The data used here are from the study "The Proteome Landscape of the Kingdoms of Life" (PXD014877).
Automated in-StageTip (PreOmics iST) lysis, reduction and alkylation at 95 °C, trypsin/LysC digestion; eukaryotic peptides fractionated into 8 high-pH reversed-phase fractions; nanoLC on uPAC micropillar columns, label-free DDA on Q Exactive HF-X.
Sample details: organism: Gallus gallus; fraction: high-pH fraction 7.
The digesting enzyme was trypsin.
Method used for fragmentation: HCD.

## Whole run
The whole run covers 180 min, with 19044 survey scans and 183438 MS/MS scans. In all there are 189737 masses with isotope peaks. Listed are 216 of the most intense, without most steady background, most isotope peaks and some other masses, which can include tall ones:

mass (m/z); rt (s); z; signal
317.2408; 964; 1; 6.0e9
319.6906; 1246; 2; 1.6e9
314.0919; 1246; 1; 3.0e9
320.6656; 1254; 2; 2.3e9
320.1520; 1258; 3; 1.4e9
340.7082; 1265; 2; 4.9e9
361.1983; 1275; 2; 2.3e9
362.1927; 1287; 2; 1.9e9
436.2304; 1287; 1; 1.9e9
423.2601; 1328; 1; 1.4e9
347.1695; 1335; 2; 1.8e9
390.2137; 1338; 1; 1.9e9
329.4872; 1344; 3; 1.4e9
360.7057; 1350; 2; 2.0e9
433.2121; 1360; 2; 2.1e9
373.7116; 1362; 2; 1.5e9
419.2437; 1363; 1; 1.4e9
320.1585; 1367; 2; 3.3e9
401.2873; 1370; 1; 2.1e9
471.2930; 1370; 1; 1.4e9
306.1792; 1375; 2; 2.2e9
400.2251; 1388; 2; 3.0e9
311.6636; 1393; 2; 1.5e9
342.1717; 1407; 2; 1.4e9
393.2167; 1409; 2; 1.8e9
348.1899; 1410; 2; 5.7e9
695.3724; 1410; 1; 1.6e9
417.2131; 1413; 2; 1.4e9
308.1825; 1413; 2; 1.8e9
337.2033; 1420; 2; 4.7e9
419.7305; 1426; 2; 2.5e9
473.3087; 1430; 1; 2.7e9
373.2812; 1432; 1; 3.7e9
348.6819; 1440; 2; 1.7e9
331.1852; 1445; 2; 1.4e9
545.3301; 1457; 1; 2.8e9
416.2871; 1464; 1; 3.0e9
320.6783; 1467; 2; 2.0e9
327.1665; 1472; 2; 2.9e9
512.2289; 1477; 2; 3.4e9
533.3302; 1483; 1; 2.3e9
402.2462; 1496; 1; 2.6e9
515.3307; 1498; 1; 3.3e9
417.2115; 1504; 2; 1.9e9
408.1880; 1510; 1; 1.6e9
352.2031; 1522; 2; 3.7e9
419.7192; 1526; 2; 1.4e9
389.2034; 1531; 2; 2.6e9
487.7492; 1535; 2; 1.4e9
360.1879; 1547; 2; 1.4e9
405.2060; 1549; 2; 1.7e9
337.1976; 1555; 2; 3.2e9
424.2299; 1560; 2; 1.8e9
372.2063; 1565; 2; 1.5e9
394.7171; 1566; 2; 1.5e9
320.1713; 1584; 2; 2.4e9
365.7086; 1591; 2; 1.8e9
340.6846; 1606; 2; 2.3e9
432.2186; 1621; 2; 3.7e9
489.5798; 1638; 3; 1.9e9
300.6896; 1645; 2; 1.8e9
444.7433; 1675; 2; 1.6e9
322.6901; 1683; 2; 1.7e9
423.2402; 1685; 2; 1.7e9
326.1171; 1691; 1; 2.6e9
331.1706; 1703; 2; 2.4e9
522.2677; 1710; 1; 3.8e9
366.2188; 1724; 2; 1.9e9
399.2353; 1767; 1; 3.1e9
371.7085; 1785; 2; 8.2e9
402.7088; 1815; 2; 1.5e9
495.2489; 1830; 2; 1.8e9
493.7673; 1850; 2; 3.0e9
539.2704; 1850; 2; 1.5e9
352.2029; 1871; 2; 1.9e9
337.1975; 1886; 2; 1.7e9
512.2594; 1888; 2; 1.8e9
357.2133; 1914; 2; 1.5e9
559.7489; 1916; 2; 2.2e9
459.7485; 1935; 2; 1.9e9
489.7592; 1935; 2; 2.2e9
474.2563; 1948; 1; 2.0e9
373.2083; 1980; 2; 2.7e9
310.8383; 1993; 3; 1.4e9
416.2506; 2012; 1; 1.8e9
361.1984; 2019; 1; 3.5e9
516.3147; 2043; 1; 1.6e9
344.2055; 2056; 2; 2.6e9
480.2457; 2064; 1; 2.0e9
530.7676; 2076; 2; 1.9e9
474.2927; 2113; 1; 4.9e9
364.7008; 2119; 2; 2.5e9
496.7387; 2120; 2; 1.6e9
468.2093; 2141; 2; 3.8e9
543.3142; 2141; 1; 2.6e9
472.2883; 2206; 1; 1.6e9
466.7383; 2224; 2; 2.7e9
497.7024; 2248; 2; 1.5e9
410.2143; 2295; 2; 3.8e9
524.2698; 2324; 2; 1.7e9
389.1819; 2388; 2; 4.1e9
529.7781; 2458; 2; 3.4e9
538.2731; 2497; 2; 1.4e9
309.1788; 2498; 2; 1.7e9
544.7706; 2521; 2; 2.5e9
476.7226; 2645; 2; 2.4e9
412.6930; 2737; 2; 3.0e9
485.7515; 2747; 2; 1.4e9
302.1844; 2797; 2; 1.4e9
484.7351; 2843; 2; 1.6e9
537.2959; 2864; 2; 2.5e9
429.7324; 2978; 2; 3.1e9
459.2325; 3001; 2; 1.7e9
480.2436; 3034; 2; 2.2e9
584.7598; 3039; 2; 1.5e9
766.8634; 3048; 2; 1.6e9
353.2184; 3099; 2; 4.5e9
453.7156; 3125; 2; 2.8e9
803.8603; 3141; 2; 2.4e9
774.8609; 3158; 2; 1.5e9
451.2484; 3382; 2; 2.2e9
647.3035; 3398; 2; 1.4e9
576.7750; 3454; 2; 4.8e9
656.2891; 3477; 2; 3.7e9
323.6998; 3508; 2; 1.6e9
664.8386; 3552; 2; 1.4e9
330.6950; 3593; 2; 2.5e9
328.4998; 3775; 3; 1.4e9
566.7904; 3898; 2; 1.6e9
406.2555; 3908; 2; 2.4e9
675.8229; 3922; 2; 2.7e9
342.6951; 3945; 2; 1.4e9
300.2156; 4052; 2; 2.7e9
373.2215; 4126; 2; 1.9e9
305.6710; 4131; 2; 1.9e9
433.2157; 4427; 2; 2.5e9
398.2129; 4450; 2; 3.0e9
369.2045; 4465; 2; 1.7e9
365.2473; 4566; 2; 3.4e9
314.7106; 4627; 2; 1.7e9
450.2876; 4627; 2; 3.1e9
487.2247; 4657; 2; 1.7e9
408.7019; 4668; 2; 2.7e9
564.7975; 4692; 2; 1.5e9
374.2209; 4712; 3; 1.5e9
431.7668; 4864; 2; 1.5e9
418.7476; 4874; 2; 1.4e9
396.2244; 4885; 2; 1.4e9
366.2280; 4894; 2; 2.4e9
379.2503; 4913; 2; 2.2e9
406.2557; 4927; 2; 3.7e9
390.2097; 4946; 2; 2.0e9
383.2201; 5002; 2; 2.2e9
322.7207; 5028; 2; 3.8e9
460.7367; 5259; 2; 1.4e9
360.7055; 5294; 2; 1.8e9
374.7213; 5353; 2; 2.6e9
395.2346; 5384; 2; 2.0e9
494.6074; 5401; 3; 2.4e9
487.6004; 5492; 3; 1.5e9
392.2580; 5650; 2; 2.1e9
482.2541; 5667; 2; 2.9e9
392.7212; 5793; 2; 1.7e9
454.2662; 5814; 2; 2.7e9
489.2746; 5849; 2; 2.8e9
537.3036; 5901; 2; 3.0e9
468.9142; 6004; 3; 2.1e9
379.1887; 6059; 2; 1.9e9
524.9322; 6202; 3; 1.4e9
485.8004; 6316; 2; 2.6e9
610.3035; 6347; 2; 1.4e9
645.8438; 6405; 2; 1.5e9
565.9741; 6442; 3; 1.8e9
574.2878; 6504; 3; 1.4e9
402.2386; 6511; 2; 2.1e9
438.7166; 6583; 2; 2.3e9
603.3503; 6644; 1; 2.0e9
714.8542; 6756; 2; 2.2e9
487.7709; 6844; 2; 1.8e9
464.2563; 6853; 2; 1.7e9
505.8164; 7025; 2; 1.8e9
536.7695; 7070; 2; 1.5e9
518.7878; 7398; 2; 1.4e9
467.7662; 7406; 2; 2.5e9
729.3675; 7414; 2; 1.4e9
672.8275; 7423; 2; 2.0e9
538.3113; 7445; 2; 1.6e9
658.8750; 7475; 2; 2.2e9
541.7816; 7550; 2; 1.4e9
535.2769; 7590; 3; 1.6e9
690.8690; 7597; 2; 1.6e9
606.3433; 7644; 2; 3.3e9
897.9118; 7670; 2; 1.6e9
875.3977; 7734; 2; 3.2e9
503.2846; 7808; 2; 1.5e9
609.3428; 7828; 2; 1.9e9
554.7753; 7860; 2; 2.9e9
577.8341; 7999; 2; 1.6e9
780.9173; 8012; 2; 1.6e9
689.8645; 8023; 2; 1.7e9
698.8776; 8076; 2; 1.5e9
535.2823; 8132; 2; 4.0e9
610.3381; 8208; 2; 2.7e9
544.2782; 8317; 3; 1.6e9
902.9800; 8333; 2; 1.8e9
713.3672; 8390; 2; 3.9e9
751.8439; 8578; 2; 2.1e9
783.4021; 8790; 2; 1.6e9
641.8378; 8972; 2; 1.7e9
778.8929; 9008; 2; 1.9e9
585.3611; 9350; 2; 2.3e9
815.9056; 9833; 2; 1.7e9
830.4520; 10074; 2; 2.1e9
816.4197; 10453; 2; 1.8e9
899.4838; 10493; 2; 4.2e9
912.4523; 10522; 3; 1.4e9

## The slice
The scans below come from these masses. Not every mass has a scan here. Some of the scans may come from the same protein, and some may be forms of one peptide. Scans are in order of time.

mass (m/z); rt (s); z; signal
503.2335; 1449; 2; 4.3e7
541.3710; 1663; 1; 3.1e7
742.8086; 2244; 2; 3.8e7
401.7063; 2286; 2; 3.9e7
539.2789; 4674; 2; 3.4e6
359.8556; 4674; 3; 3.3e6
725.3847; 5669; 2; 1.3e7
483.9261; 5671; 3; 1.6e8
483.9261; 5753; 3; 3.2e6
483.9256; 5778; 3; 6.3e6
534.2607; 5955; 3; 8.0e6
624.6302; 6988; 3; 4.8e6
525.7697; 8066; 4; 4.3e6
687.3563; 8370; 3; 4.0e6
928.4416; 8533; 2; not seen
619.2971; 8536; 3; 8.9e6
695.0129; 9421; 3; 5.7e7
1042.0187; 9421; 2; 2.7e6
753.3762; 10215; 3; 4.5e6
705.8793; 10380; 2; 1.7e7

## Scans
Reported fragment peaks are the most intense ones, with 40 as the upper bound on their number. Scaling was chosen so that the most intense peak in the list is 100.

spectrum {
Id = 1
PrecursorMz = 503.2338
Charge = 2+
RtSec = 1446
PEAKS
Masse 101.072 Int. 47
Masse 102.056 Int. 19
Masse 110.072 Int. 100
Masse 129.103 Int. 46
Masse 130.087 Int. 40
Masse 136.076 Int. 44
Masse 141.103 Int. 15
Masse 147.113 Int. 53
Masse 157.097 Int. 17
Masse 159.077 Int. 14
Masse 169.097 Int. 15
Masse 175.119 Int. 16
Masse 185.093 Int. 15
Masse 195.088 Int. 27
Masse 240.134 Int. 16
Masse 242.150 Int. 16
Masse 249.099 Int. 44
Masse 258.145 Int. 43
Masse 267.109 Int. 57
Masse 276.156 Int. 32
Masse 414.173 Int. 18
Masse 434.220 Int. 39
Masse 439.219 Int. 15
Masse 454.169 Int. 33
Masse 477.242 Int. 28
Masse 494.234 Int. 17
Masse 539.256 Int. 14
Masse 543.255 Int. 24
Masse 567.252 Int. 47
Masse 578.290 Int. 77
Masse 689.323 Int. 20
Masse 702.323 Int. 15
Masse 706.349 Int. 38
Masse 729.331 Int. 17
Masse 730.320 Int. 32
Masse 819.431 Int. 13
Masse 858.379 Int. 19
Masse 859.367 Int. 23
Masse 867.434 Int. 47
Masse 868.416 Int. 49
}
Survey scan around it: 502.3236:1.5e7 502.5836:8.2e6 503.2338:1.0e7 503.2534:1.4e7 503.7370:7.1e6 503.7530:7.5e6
Suggested sequence: HGSGDIYEK
Assignment confidence: 99%
From: Gem nuclear organelle associated protein 5 (GEMIN5, A0A8V0YZD1)
Explained peaks:
  110.072 H immonium
  147.113 y1
  868.416 y8
  567.252 b6
  129.103 y1-H2O
  136.076 Y immonium
  258.145 y2-H2O
  130.087 y1-NH3
  706.349 y6-H2O
  454.169 b5
  730.320 b7
  276.156 y2
  195.088 b2
  859.367 b8
  102.056 E immonium
  494.234 precursor-H2O++
  439.219 y3
  702.323 a7
  539.256 a6

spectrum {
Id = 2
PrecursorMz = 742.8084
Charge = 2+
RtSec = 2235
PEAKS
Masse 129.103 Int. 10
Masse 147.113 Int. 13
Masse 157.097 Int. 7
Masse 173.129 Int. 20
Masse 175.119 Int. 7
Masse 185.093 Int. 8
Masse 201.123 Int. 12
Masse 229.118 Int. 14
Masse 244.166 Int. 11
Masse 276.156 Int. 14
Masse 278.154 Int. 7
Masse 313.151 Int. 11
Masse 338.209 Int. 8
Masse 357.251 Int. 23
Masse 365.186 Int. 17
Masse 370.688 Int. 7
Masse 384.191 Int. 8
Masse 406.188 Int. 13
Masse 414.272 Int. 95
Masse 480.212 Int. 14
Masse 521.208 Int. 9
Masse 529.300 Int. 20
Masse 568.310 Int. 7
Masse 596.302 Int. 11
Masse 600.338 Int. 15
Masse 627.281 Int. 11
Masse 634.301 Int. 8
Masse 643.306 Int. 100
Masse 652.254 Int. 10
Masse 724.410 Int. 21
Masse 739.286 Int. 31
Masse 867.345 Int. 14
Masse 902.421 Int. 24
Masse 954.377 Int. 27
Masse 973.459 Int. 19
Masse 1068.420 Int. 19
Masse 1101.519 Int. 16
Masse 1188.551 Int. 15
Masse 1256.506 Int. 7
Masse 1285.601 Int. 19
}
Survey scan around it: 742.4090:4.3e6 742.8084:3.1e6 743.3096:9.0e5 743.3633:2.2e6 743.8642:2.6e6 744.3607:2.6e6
Suggested sequence: LDSTNSQSMDAC(+57.02)R
Assignment confidence: 99%
From: Gem nuclear organelle associated protein 5 (GEMIN5, A0A8V0YZD1)
Explained peaks:
  739.286 y6
  954.377 y8
  1068.420 y9
  229.118 b2
  867.345 y7
  406.188 y3
  201.123 a2
  652.254 y5
  521.208 y4
  175.119 y1
  1256.506 y11

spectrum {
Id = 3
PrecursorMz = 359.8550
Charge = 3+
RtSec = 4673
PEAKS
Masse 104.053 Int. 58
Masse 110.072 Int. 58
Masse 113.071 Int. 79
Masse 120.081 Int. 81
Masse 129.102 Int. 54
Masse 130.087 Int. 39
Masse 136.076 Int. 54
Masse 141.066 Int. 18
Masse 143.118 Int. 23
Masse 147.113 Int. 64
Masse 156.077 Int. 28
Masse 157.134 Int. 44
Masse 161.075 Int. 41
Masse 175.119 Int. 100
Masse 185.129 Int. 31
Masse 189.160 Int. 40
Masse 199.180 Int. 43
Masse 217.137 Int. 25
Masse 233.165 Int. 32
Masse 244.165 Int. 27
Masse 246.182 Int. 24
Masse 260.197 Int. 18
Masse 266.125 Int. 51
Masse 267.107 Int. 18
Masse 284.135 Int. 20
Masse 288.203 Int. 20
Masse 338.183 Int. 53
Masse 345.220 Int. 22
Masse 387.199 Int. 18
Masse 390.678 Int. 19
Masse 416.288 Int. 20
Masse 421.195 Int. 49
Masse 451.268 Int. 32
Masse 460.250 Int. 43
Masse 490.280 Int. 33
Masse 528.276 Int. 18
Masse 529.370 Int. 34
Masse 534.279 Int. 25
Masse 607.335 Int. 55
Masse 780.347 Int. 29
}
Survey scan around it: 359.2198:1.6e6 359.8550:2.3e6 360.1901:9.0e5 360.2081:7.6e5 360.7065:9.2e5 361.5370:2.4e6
Suggested sequence: ILADMIHQH
Assignment confidence: 98%
From: Gem nuclear organelle associated protein 5 (GEMIN5, A0A8V0YZD1)
Explained peaks:
  110.072 H immonium
  104.053 M immonium
  266.125 y2-H2O
  421.195 y3
  199.180 a2
  780.347 y6
  156.077 y1
  534.279 y4
  284.135 y2
  390.678 y6++
  267.107 y2-NH3

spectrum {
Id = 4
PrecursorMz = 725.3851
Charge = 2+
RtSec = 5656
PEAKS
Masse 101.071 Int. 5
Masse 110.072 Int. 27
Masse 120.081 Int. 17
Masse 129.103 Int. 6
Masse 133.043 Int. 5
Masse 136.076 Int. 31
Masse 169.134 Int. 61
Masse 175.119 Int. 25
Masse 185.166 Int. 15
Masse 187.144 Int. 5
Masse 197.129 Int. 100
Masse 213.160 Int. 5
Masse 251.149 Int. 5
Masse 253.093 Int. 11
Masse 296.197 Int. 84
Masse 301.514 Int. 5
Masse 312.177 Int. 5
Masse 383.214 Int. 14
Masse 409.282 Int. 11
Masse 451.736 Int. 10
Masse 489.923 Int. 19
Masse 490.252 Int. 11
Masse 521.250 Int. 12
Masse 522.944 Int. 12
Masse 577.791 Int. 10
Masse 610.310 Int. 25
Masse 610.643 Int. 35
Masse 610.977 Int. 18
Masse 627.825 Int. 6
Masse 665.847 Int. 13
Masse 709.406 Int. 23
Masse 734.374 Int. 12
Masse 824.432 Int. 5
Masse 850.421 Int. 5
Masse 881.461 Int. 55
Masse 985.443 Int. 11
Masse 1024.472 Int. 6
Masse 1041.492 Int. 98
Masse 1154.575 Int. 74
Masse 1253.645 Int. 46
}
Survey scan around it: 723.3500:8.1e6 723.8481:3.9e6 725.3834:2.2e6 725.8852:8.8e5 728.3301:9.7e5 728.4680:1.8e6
Suggested sequence: PVVLC(+57.02)GDLNVAHR
Assignment confidence: 99%
From: exodeoxyribonuclease III (chApex1, B3Y932)
Explained peaks:
  197.129 b2
  1041.492 y9
  296.197 b3
  1154.575 y10
  169.134 a2
  881.461 y8
  1253.645 y11
  110.072 H immonium
  175.119 y1
  709.406 y6
  185.166 int(VL-CO)
  383.214 y3
  521.250 y9++
  409.282 b4
  577.791 y10++
  1024.472 y9-NH3
  133.043 C(cam) immonium
  213.160 int(VL)
  312.177 y2
  824.432 y7

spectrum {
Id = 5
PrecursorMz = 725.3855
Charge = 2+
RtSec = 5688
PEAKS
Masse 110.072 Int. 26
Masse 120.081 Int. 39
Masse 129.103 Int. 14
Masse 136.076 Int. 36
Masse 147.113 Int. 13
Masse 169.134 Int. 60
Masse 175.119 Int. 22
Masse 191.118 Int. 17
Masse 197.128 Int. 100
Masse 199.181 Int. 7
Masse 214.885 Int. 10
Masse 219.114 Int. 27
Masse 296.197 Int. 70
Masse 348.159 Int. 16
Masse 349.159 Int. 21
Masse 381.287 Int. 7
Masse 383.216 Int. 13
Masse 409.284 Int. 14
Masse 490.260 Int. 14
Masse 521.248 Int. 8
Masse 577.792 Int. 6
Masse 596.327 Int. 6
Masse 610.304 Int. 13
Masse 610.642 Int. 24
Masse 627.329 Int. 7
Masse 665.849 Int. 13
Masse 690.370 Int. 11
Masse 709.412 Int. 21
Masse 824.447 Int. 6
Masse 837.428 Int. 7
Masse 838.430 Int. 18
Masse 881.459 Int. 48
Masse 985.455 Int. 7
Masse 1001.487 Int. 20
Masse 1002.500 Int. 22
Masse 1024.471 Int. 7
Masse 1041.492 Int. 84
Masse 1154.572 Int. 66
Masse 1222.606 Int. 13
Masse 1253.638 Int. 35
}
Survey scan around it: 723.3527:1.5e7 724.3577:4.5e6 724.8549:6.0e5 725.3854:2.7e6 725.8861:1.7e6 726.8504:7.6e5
The same precursor as scan 4. Shared peaks include scan 4's y6, y7, y8, y9, y9++, y10, y10++ and y11.
Suggested sequence: PVVLC(+57.02)GDLNVAHR
Assignment confidence: 99%
From: exodeoxyribonuclease III (chApex1, B3Y932)
Explained peaks:
  197.128 b2
  1041.492 y9
  296.197 b3
  1154.572 y10
  169.134 a2
  881.459 y8
  1253.638 y11
  110.072 H immonium
  175.119 y1
  709.412 y6
  409.284 b4
  383.216 y3
  521.248 y9++
  381.287 a4
  1024.471 y9-NH3
  627.329 y11++
  596.327 y5
  577.792 y10++
  824.447 y7

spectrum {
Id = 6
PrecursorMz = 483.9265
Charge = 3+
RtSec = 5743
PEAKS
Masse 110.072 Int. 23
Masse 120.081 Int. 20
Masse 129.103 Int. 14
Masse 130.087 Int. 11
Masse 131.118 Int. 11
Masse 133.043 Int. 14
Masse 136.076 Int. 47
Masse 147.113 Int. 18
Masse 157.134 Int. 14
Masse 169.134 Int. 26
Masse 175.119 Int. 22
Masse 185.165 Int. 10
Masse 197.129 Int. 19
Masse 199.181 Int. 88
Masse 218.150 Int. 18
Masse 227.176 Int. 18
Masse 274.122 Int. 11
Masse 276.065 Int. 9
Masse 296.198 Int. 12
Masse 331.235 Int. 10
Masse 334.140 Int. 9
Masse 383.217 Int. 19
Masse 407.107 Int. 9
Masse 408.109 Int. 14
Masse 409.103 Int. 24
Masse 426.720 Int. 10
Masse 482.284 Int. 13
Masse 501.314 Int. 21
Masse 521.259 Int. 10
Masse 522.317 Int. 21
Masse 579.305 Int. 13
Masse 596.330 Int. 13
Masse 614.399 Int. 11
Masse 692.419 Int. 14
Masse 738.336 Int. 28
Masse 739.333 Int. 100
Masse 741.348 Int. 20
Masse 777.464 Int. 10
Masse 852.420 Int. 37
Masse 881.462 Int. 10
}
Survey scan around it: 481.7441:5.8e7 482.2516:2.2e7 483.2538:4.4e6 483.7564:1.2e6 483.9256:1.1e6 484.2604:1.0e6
The same neutral mass as scan 5, at another charge. The peaks in common include scan 5's b2, b3, y1, y3, y5 and y8.
Suggested sequence: PVVLC(+57.02)GDLNVAHR
Assignment confidence: 99%
From: exodeoxyribonuclease III (chApex1, B3Y932)
Explained peaks:
  169.134 a2
  110.072 H immonium
  175.119 y1
  197.129 b2
  383.217 y3
  133.043 C(cam) immonium
  579.305 y5-NH3
  482.284 y4
  596.330 y5
  296.198 b3
  881.462 y8

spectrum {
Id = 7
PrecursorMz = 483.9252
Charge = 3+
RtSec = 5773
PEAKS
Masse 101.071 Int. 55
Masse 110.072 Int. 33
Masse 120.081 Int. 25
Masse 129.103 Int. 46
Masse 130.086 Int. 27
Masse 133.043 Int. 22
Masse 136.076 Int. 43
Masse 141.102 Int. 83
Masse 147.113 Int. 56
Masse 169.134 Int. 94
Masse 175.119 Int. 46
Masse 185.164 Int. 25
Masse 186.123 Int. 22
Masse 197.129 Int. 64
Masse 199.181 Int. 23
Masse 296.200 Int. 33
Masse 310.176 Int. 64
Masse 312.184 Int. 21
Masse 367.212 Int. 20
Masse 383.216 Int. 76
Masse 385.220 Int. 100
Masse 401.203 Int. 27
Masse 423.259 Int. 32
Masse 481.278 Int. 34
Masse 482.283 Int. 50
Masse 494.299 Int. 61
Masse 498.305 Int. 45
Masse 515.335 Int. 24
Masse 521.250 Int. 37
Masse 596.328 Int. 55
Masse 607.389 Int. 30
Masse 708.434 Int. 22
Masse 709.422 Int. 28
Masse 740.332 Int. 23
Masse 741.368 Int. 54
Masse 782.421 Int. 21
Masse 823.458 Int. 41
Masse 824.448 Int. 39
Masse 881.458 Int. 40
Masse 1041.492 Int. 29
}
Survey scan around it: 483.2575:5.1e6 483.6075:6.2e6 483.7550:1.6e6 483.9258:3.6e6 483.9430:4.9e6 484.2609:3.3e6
The same neutral mass as scan 4, at another charge, but 2 min later. Recurring here: that scan's y1, y2, y3, y6, y7, y8, y9 and y9++.
Suggested sequence: PVVLC(+57.02)GDLNVAHR
Assignment confidence: 99%
From: exodeoxyribonuclease III (chApex1, B3Y932)
Explained peaks:
  169.134 a2
  383.216 y3
  197.129 b2
  596.328 y5
  741.368 b7
  482.283 y4
  175.119 y1
  881.458 y8
  824.448 y7
  521.250 y9++
  110.072 H immonium
  296.200 b3
  1041.492 y9
  709.422 y6
  133.043 C(cam) immonium
  312.184 y2

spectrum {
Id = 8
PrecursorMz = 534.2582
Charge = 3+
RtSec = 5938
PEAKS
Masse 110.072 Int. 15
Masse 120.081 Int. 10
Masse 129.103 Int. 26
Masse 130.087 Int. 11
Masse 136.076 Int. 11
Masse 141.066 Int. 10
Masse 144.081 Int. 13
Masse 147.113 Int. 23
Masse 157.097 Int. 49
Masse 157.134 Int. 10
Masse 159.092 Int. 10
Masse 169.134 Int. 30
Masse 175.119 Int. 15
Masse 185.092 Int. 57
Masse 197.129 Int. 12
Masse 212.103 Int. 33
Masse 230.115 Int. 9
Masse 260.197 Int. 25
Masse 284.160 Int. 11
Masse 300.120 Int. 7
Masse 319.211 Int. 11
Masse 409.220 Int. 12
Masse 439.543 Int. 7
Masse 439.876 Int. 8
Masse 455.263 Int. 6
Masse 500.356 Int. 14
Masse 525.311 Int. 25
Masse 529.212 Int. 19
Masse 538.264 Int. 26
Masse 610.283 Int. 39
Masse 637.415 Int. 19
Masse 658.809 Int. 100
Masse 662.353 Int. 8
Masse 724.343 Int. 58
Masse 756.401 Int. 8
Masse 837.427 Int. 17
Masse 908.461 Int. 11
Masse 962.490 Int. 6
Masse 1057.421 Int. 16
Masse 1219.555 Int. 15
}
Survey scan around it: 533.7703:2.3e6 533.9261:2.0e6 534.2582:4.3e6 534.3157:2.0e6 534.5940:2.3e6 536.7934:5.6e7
Suggested sequence: SPVPPC(+57.02)YHSWELK as its M+1 isotope
Assignment confidence: 99%
From: Gem nuclear organelle associated protein 5 (GEMIN5, A0A8V0YZD1)
Explained peaks:
  658.809 y10++
  185.092 b2
  157.097 a2
  610.283 y9++
  169.134 int(PV-CO)
  129.103 y1-H2O
  260.197 y2
  147.113 y1
  1219.555 y9
  110.072 H immonium
  197.129 int(PV)
  136.076 Y immonium
  130.087 y1-NH3
  284.160 b3
  159.092 W immonium
  439.876 y10+++ 13C
  662.353 y5
  439.543 y10+++

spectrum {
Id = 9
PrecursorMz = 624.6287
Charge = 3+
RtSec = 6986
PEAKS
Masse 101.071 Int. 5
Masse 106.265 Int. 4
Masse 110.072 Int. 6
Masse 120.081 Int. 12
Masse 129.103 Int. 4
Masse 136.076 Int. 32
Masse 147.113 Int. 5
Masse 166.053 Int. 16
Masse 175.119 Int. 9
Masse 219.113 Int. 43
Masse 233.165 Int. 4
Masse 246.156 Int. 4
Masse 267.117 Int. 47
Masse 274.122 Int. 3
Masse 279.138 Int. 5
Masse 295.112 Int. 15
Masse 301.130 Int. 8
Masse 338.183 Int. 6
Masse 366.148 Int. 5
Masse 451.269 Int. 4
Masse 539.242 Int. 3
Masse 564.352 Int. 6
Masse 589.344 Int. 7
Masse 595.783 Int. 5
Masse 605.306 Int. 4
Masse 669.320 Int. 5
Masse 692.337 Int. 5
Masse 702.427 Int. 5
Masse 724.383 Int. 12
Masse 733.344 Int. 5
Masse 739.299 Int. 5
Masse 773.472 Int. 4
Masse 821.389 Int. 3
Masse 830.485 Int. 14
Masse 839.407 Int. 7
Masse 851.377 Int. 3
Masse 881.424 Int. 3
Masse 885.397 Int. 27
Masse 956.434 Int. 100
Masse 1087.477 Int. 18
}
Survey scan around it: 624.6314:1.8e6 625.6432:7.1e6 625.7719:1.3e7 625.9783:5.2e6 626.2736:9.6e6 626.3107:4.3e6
Suggested sequence: YHLENGHPELFQQLM(+15.99)
Assignment confidence: 95%
From: Gem nuclear organelle associated protein 5 (GEMIN5, A0A8V0YZD1)
Explained peaks:
  136.076 Y immonium
  166.053 y1
  120.081 F immonium
  301.130 b2
  110.072 H immonium
  595.783 b10++
  279.138 y2
  101.071 Q immonium
  669.320 b11++
  733.344 b12++
  539.242 b9++
  851.377 b7

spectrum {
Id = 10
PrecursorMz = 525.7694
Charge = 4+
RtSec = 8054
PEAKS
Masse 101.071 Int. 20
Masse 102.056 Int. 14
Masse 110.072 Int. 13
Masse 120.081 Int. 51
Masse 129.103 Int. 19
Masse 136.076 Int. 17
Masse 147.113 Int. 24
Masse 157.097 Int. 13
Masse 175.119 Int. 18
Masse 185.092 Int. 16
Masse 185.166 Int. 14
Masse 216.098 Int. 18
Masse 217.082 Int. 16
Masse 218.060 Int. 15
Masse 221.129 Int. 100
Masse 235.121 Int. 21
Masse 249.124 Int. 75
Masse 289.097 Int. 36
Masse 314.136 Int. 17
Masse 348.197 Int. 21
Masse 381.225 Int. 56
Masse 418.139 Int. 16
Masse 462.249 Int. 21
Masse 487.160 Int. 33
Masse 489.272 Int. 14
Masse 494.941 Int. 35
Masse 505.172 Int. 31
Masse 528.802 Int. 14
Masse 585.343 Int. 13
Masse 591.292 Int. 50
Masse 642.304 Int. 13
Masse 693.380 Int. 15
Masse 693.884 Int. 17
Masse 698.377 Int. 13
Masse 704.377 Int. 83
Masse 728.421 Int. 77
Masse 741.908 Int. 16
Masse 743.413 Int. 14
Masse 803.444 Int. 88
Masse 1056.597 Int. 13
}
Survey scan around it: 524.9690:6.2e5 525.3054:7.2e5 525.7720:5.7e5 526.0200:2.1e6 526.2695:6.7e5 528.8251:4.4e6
Suggested sequence: C(+57.02)GAESIPSELSQLPHLPHK
Assignment confidence: 99%
From: exodeoxyribonuclease III (chApex1, B3Y932)
Explained peaks:
  728.421 y6
  381.225 y3
  289.097 b3
  494.941 y13+++
  487.160 b5-H2O
  505.172 b5
  147.113 y1
  101.071 Q immonium
  129.103 y1-H2O
  693.884 y12++ 13C
  314.136 int(PSE)
  418.139 b4
  741.908 y13++
  218.060 b2
  693.380 y12++
  102.056 E immonium
  528.802 y9++
  110.072 H immonium
  1056.597 y9
  585.343 y10++

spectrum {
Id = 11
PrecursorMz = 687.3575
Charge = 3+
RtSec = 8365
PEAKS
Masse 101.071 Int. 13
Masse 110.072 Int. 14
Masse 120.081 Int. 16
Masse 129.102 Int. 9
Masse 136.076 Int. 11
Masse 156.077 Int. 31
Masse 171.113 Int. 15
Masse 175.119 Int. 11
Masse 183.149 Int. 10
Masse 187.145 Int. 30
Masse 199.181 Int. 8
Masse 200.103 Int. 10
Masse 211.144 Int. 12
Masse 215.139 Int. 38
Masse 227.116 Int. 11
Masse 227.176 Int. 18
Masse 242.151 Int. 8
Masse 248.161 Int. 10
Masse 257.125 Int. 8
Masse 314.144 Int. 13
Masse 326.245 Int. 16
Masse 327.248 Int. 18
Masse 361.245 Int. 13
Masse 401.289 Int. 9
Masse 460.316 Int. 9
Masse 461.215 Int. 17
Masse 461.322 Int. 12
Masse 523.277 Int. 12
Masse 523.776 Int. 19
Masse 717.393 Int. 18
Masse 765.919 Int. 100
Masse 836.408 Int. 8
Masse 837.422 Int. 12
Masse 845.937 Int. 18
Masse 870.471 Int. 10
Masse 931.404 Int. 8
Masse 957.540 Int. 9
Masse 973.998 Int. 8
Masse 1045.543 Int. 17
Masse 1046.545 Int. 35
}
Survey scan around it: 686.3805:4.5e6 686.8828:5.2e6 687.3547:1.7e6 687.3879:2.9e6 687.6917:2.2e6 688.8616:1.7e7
Suggested sequence: IGAQC(+57.02)PPELHEQALDLLR
Assignment confidence: 99%
From: Gem nuclear organelle associated protein 5 (GEMIN5, A0A8V0YZD1)
Explained peaks:
  765.919 y13++
  717.393 y12++
  845.937 y14++
  171.113 b2
  110.072 H immonium
  101.071 Q immonium
  837.422 y14-NH3++
  175.119 y1
  957.540 y8
  401.289 y3
  973.998 y17++
  242.151 b3
  257.125 int(GAQ)

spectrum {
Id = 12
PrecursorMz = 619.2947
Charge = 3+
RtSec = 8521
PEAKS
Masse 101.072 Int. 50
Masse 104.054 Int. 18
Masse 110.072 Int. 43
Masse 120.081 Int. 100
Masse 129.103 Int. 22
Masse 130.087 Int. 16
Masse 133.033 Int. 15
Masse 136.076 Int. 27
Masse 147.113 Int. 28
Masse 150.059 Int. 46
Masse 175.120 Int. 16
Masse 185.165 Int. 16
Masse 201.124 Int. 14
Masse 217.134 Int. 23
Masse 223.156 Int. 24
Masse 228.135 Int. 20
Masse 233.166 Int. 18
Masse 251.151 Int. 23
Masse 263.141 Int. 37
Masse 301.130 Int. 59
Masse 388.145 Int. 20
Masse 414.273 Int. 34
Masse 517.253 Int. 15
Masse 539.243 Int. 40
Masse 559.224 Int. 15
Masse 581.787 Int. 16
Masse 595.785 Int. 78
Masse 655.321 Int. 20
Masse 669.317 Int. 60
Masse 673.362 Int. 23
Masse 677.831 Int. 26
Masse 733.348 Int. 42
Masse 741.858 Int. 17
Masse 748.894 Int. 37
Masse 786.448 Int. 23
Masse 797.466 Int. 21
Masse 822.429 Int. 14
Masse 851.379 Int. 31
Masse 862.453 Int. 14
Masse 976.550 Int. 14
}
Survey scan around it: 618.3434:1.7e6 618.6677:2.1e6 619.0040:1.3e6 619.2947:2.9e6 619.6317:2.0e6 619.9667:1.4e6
Compared with scan 9, this peptide measures about 16.00 Da lighter. Shared peaks include that scan's b2, b7, b9++, b10++, b11++ and b12++. Moved by the same mass: scan 9's y2 to 263.141.
Suggested sequence: YHLENGHPELFQQLM
Assignment confidence: 90%
From: Gem nuclear organelle associated protein 5 (GEMIN5, A0A8V0YZD1)
Explained peaks:
  120.081 F immonium
  595.785 b10++
  669.317 b11++
  301.130 b2
  101.072 Q immonium
  150.059 y1
  110.072 H immonium
  733.348 b12++
  539.243 b9++
  263.141 y2
  851.379 b7
  136.076 Y immonium
  223.156 int(HL-CO)
  251.151 int(HL)
  104.054 M immonium

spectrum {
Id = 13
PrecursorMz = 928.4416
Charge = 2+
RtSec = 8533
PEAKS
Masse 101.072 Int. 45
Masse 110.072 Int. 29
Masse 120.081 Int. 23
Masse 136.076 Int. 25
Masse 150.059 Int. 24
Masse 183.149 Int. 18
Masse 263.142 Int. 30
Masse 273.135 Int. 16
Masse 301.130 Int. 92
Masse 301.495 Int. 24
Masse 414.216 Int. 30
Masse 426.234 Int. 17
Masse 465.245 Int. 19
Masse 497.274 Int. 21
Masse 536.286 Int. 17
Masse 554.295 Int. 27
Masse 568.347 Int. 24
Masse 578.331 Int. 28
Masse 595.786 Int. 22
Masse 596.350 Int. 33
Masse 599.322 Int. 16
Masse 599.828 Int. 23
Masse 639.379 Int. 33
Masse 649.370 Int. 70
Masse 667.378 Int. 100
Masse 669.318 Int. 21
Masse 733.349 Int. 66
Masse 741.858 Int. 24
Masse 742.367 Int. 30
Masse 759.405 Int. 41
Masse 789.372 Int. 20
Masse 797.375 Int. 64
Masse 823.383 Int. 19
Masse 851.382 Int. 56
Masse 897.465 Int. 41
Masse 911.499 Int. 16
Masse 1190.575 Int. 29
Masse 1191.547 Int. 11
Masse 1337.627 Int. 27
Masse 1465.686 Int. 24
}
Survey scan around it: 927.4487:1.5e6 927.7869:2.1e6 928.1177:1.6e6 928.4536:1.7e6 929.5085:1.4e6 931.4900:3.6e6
Same neutral mass as scan 12, in a different charge state and at about the same time. Recurring here: that scan's b2, b7, b10++, b11++, b12++, y1 and y2.
Suggested sequence: YHLENGHPELFQQLM
Assignment confidence: 99%
From: Gem nuclear organelle associated protein 5 (GEMIN5, A0A8V0YZD1)
Explained peaks:
  301.130 b2
  733.349 b12++
  797.375 b13++
  851.382 b7
  101.072 Q immonium
  263.142 y2
  414.216 b3
  110.072 H immonium
  1190.575 b10
  1337.627 b11
  136.076 Y immonium
  1465.686 b12
  150.059 y1
  120.081 F immonium
  595.786 b10++
  669.318 b11++
  823.383 a7
  273.135 a2

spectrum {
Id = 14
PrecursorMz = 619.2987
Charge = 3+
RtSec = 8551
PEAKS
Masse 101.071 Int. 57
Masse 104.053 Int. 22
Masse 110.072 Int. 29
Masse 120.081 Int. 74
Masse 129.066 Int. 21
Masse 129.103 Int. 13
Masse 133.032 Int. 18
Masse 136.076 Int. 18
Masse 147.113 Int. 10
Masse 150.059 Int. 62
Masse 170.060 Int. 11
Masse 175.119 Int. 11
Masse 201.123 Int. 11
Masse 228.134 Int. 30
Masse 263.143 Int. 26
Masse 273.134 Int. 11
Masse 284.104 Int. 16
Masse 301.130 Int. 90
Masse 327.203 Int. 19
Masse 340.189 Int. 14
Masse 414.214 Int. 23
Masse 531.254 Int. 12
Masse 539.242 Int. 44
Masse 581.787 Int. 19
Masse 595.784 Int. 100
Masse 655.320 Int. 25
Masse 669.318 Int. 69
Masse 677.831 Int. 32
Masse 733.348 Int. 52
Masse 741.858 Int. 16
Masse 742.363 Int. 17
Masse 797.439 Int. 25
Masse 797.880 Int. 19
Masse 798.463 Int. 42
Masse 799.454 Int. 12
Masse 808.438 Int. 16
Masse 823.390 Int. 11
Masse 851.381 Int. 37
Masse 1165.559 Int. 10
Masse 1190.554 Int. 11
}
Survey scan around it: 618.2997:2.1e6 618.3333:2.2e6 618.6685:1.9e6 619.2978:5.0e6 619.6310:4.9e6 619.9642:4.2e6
Same neutral mass as scan 13, at another charge and at about the same time. Recurring here: that scan's b3, b7, b10, b10++, b11++, b12++, y1 and y2.
Suggested sequence: YHLENGHPELFQQLM
Assignment confidence: 99%
From: Gem nuclear organelle associated protein 5 (GEMIN5, A0A8V0YZD1)
Explained peaks:
  595.784 b10++
  301.130 b2
  120.081 F immonium
  669.318 b11++
  150.059 y1
  101.071 Q immonium
  733.348 b12++
  539.242 b9++
  851.381 b7
  110.072 H immonium
  263.143 y2
  414.214 b3
  104.053 M immonium
  136.076 Y immonium
  340.189 int(PEL)
  273.134 a2
  1190.554 b10
  823.390 a7

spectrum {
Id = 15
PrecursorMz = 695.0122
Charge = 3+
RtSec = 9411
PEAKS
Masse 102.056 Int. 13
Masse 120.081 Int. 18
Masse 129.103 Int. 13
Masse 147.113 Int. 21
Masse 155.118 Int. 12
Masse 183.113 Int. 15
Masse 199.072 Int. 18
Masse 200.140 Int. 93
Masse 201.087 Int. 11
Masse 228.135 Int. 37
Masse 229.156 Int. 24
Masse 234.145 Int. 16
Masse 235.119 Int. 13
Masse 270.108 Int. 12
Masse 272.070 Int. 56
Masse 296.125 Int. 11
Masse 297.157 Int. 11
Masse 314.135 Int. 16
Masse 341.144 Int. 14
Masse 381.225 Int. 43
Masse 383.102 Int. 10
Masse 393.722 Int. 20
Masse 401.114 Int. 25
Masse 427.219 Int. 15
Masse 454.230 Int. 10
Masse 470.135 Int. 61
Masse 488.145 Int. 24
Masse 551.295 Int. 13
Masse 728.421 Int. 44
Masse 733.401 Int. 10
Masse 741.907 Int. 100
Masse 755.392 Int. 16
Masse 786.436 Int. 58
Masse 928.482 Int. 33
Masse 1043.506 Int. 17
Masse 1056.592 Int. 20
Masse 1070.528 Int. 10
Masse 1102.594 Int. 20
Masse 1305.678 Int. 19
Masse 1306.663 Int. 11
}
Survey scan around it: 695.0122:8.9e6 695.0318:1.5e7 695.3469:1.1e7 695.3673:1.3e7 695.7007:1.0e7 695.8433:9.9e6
Suggested sequence: C(+39.99)GAESIPSELSQLPHLPHK
Assignment confidence: 40%
From: exodeoxyribonuclease III (chApex1, B3Y932), if the peptide is right
Explained peaks:
  741.907 y13++
  470.135 b5-H2O
  272.070 b3
  728.421 y6
  381.225 y3
  401.114 b4
  488.145 b5
  147.113 y1
  1056.592 y9
  314.135 int(PSE)
  427.219 int(ESIP)
  102.056 E immonium
  129.103 y1-H2O
  235.119 int(PH)
  296.125 int(PSE-H2O)
  201.087 int(AE)
  733.401 y13-NH3++
  383.102 b4-H2O

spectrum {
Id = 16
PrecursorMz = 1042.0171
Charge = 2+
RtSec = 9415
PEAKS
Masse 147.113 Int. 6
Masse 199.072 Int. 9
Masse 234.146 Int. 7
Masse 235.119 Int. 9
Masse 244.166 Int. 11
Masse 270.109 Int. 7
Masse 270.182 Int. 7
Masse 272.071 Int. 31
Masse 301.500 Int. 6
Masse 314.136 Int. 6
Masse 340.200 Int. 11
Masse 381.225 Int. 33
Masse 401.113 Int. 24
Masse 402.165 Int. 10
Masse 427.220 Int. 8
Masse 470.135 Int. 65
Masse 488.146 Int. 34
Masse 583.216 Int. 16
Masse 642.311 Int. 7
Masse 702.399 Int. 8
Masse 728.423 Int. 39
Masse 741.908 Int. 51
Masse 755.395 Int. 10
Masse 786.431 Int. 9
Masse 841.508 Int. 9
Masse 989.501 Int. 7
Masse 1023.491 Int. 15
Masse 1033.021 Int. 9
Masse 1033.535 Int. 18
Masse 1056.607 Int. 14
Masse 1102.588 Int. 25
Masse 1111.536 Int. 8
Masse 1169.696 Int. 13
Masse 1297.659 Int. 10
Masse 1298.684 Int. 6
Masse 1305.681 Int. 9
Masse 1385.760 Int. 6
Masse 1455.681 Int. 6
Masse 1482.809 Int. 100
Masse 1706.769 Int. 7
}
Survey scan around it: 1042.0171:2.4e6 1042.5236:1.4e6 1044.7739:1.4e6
Relative to scan 10, this peptide measures about 17.03 Da lighter. Recurring here: scan 10's y1, y3, y6, y9 and y13++. Moved by the same mass: scan 10's b3 to 272.071, b4 to 401.113, b5 to 488.146.
Suggested sequence: C(+39.99)GAESIPSELSQLPHLPHK
Assignment confidence: 70%
From: exodeoxyribonuclease III (chApex1, B3Y932), if the peptide is right
Explained peaks:
  1482.809 y13
  470.135 b5-H2O
  741.908 y13++
  728.423 y6
  488.146 b5
  381.225 y3
  272.071 b3
  401.113 b4
  583.216 b6-H2O
  1056.607 y9
  1033.021 precursor-H2O++
  841.508 y7
  235.119 int(PH)
  427.220 int(ESIP)
  642.311 int(PSELSQ)
  314.136 int(PSE)
  147.113 y1
  1385.760 y12

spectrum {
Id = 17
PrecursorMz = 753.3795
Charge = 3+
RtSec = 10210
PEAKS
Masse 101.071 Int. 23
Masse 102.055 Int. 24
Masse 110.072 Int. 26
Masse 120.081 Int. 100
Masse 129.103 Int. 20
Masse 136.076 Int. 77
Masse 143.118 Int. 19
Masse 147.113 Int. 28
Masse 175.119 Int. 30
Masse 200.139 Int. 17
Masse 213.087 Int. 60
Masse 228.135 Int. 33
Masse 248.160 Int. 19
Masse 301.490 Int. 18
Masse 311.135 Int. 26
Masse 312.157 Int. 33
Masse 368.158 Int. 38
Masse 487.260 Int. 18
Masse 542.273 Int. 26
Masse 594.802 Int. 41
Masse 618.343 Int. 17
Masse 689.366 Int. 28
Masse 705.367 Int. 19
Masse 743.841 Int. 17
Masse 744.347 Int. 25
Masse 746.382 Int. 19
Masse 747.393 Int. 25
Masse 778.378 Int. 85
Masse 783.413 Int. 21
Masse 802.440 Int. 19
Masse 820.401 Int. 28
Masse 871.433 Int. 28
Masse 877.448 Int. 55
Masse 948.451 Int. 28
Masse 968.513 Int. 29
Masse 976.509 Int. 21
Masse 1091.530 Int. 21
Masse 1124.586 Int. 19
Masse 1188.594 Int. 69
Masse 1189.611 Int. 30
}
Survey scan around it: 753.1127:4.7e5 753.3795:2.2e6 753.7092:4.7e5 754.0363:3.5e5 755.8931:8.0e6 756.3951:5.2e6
Suggested sequence: GGLQWLQSEAPDVVC(+57.02)LQETK
Assignment confidence: 90%
From: exodeoxyribonuclease III (chApex1, B3Y932)
Explained peaks:
  778.378 y6
  1188.594 y10
  877.448 y7
  594.802 y10++
  228.135 b3
  312.157 int(PDV)
  147.113 y1
  542.273 b5
  102.055 E immonium
  101.071 Q immonium
  783.413 b7
  1091.530 y9
  976.509 y8
  129.103 y1-H2O
  248.160 y2
  487.260 y4-H2O
  200.139 a3
  618.343 y5

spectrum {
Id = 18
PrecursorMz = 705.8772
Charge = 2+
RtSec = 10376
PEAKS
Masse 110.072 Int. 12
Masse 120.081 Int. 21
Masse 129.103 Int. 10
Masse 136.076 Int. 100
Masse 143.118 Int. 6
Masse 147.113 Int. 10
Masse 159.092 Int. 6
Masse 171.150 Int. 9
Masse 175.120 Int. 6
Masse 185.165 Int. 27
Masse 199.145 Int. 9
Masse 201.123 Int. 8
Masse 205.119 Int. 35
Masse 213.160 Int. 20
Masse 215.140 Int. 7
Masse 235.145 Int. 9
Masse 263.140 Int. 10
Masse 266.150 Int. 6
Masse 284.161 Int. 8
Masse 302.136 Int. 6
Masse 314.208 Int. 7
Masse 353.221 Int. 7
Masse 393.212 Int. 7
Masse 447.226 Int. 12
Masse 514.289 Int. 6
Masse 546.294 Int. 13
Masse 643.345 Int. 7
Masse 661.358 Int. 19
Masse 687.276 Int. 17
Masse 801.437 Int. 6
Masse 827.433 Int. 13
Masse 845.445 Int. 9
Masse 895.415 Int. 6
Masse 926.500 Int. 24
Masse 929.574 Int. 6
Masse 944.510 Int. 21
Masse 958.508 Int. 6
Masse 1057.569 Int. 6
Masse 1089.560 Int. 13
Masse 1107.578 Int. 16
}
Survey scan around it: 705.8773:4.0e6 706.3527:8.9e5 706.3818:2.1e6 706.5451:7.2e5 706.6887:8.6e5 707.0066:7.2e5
Suggested sequence: VLTAEFPSVYVVS
Assignment confidence: 99%
From: exodeoxyribonuclease III (chApex1, B3Y932)
Explained peaks:
  136.076 Y immonium
  205.119 y2
  185.165 a2
  926.500 b9-H2O
  120.081 F immonium
  944.510 b9
  213.160 b2
  661.358 b6
  1107.578 b10
  546.294 int(PSVYV)
  827.433 b8-H2O
  1089.560 b10-H2O
  447.226 int(PSVY)
  263.140 int(VY)
  235.145 int(VY-CO)
  171.150 int(VV-CO)
  845.445 b8
  199.145 int(VV)
  284.161 int(PSV)
  215.140 int(LT)
  643.345 b6-H2O
  314.208 b3
  514.289 b5
  302.136 int(TAE)
  266.150 int(PSV-H2O)

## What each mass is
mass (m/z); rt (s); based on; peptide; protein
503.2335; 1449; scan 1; HGSGDIYEK; GEMIN5
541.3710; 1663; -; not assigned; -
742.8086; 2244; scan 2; LDSTNSQSMDAC(+57.02)R; GEMIN5
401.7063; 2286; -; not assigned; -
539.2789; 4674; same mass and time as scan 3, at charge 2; ILADMIHQH; GEMIN5
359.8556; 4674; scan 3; ILADMIHQH; GEMIN5
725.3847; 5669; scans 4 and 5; PVVLC(+57.02)GDLNVAHR; chApex1
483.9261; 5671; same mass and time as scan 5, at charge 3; PVVLC(+57.02)GDLNVAHR; chApex1
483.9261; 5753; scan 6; PVVLC(+57.02)GDLNVAHR; chApex1
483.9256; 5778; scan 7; PVVLC(+57.02)GDLNVAHR; chApex1
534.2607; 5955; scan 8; SPVPPC(+57.02)YHSWELK as its M+1 isotope; GEMIN5
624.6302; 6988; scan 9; YHLENGHPELFQQLM(+15.99); GEMIN5
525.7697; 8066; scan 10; C(+57.02)GAESIPSELSQLPHLPHK; chApex1
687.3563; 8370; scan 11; IGAQC(+57.02)PPELHEQALDLLR; GEMIN5
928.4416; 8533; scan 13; YHLENGHPELFQQLM; GEMIN5
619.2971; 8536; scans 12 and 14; YHLENGHPELFQQLM; GEMIN5
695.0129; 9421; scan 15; C(+39.99)GAESIPSELSQLPHLPHK (only a guess); chApex1, if the peptide is right
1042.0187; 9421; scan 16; C(+39.99)GAESIPSELSQLPHLPHK (uncertain); chApex1, if the peptide is right
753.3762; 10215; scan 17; GGLQWLQSEAPDVVC(+57.02)LQETK; chApex1
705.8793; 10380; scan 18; VLTAEFPSVYVVS; chApex1

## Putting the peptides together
- Scans 1, 2, 3, 8, 9, 11, 12, 13 and 14: 6 peptides of Gem nuclear organelle associated protein 5 (GEMIN5, A0A8V0YZD1). These scans cover residues 909-923, 1138-1150, 1261-1273, 1397-1405, 1494-1511 and 1513-1521 of its 1528 residues.
- Scans 4, 5, 6, 7, 10, 17 and 18: 4 peptides of exodeoxyribonuclease III (chApex1, B3Y932). These scans cover residues 62-100, 140-152 and 187-199 of its 300 residues. Scans 15 and 16 may belong here too.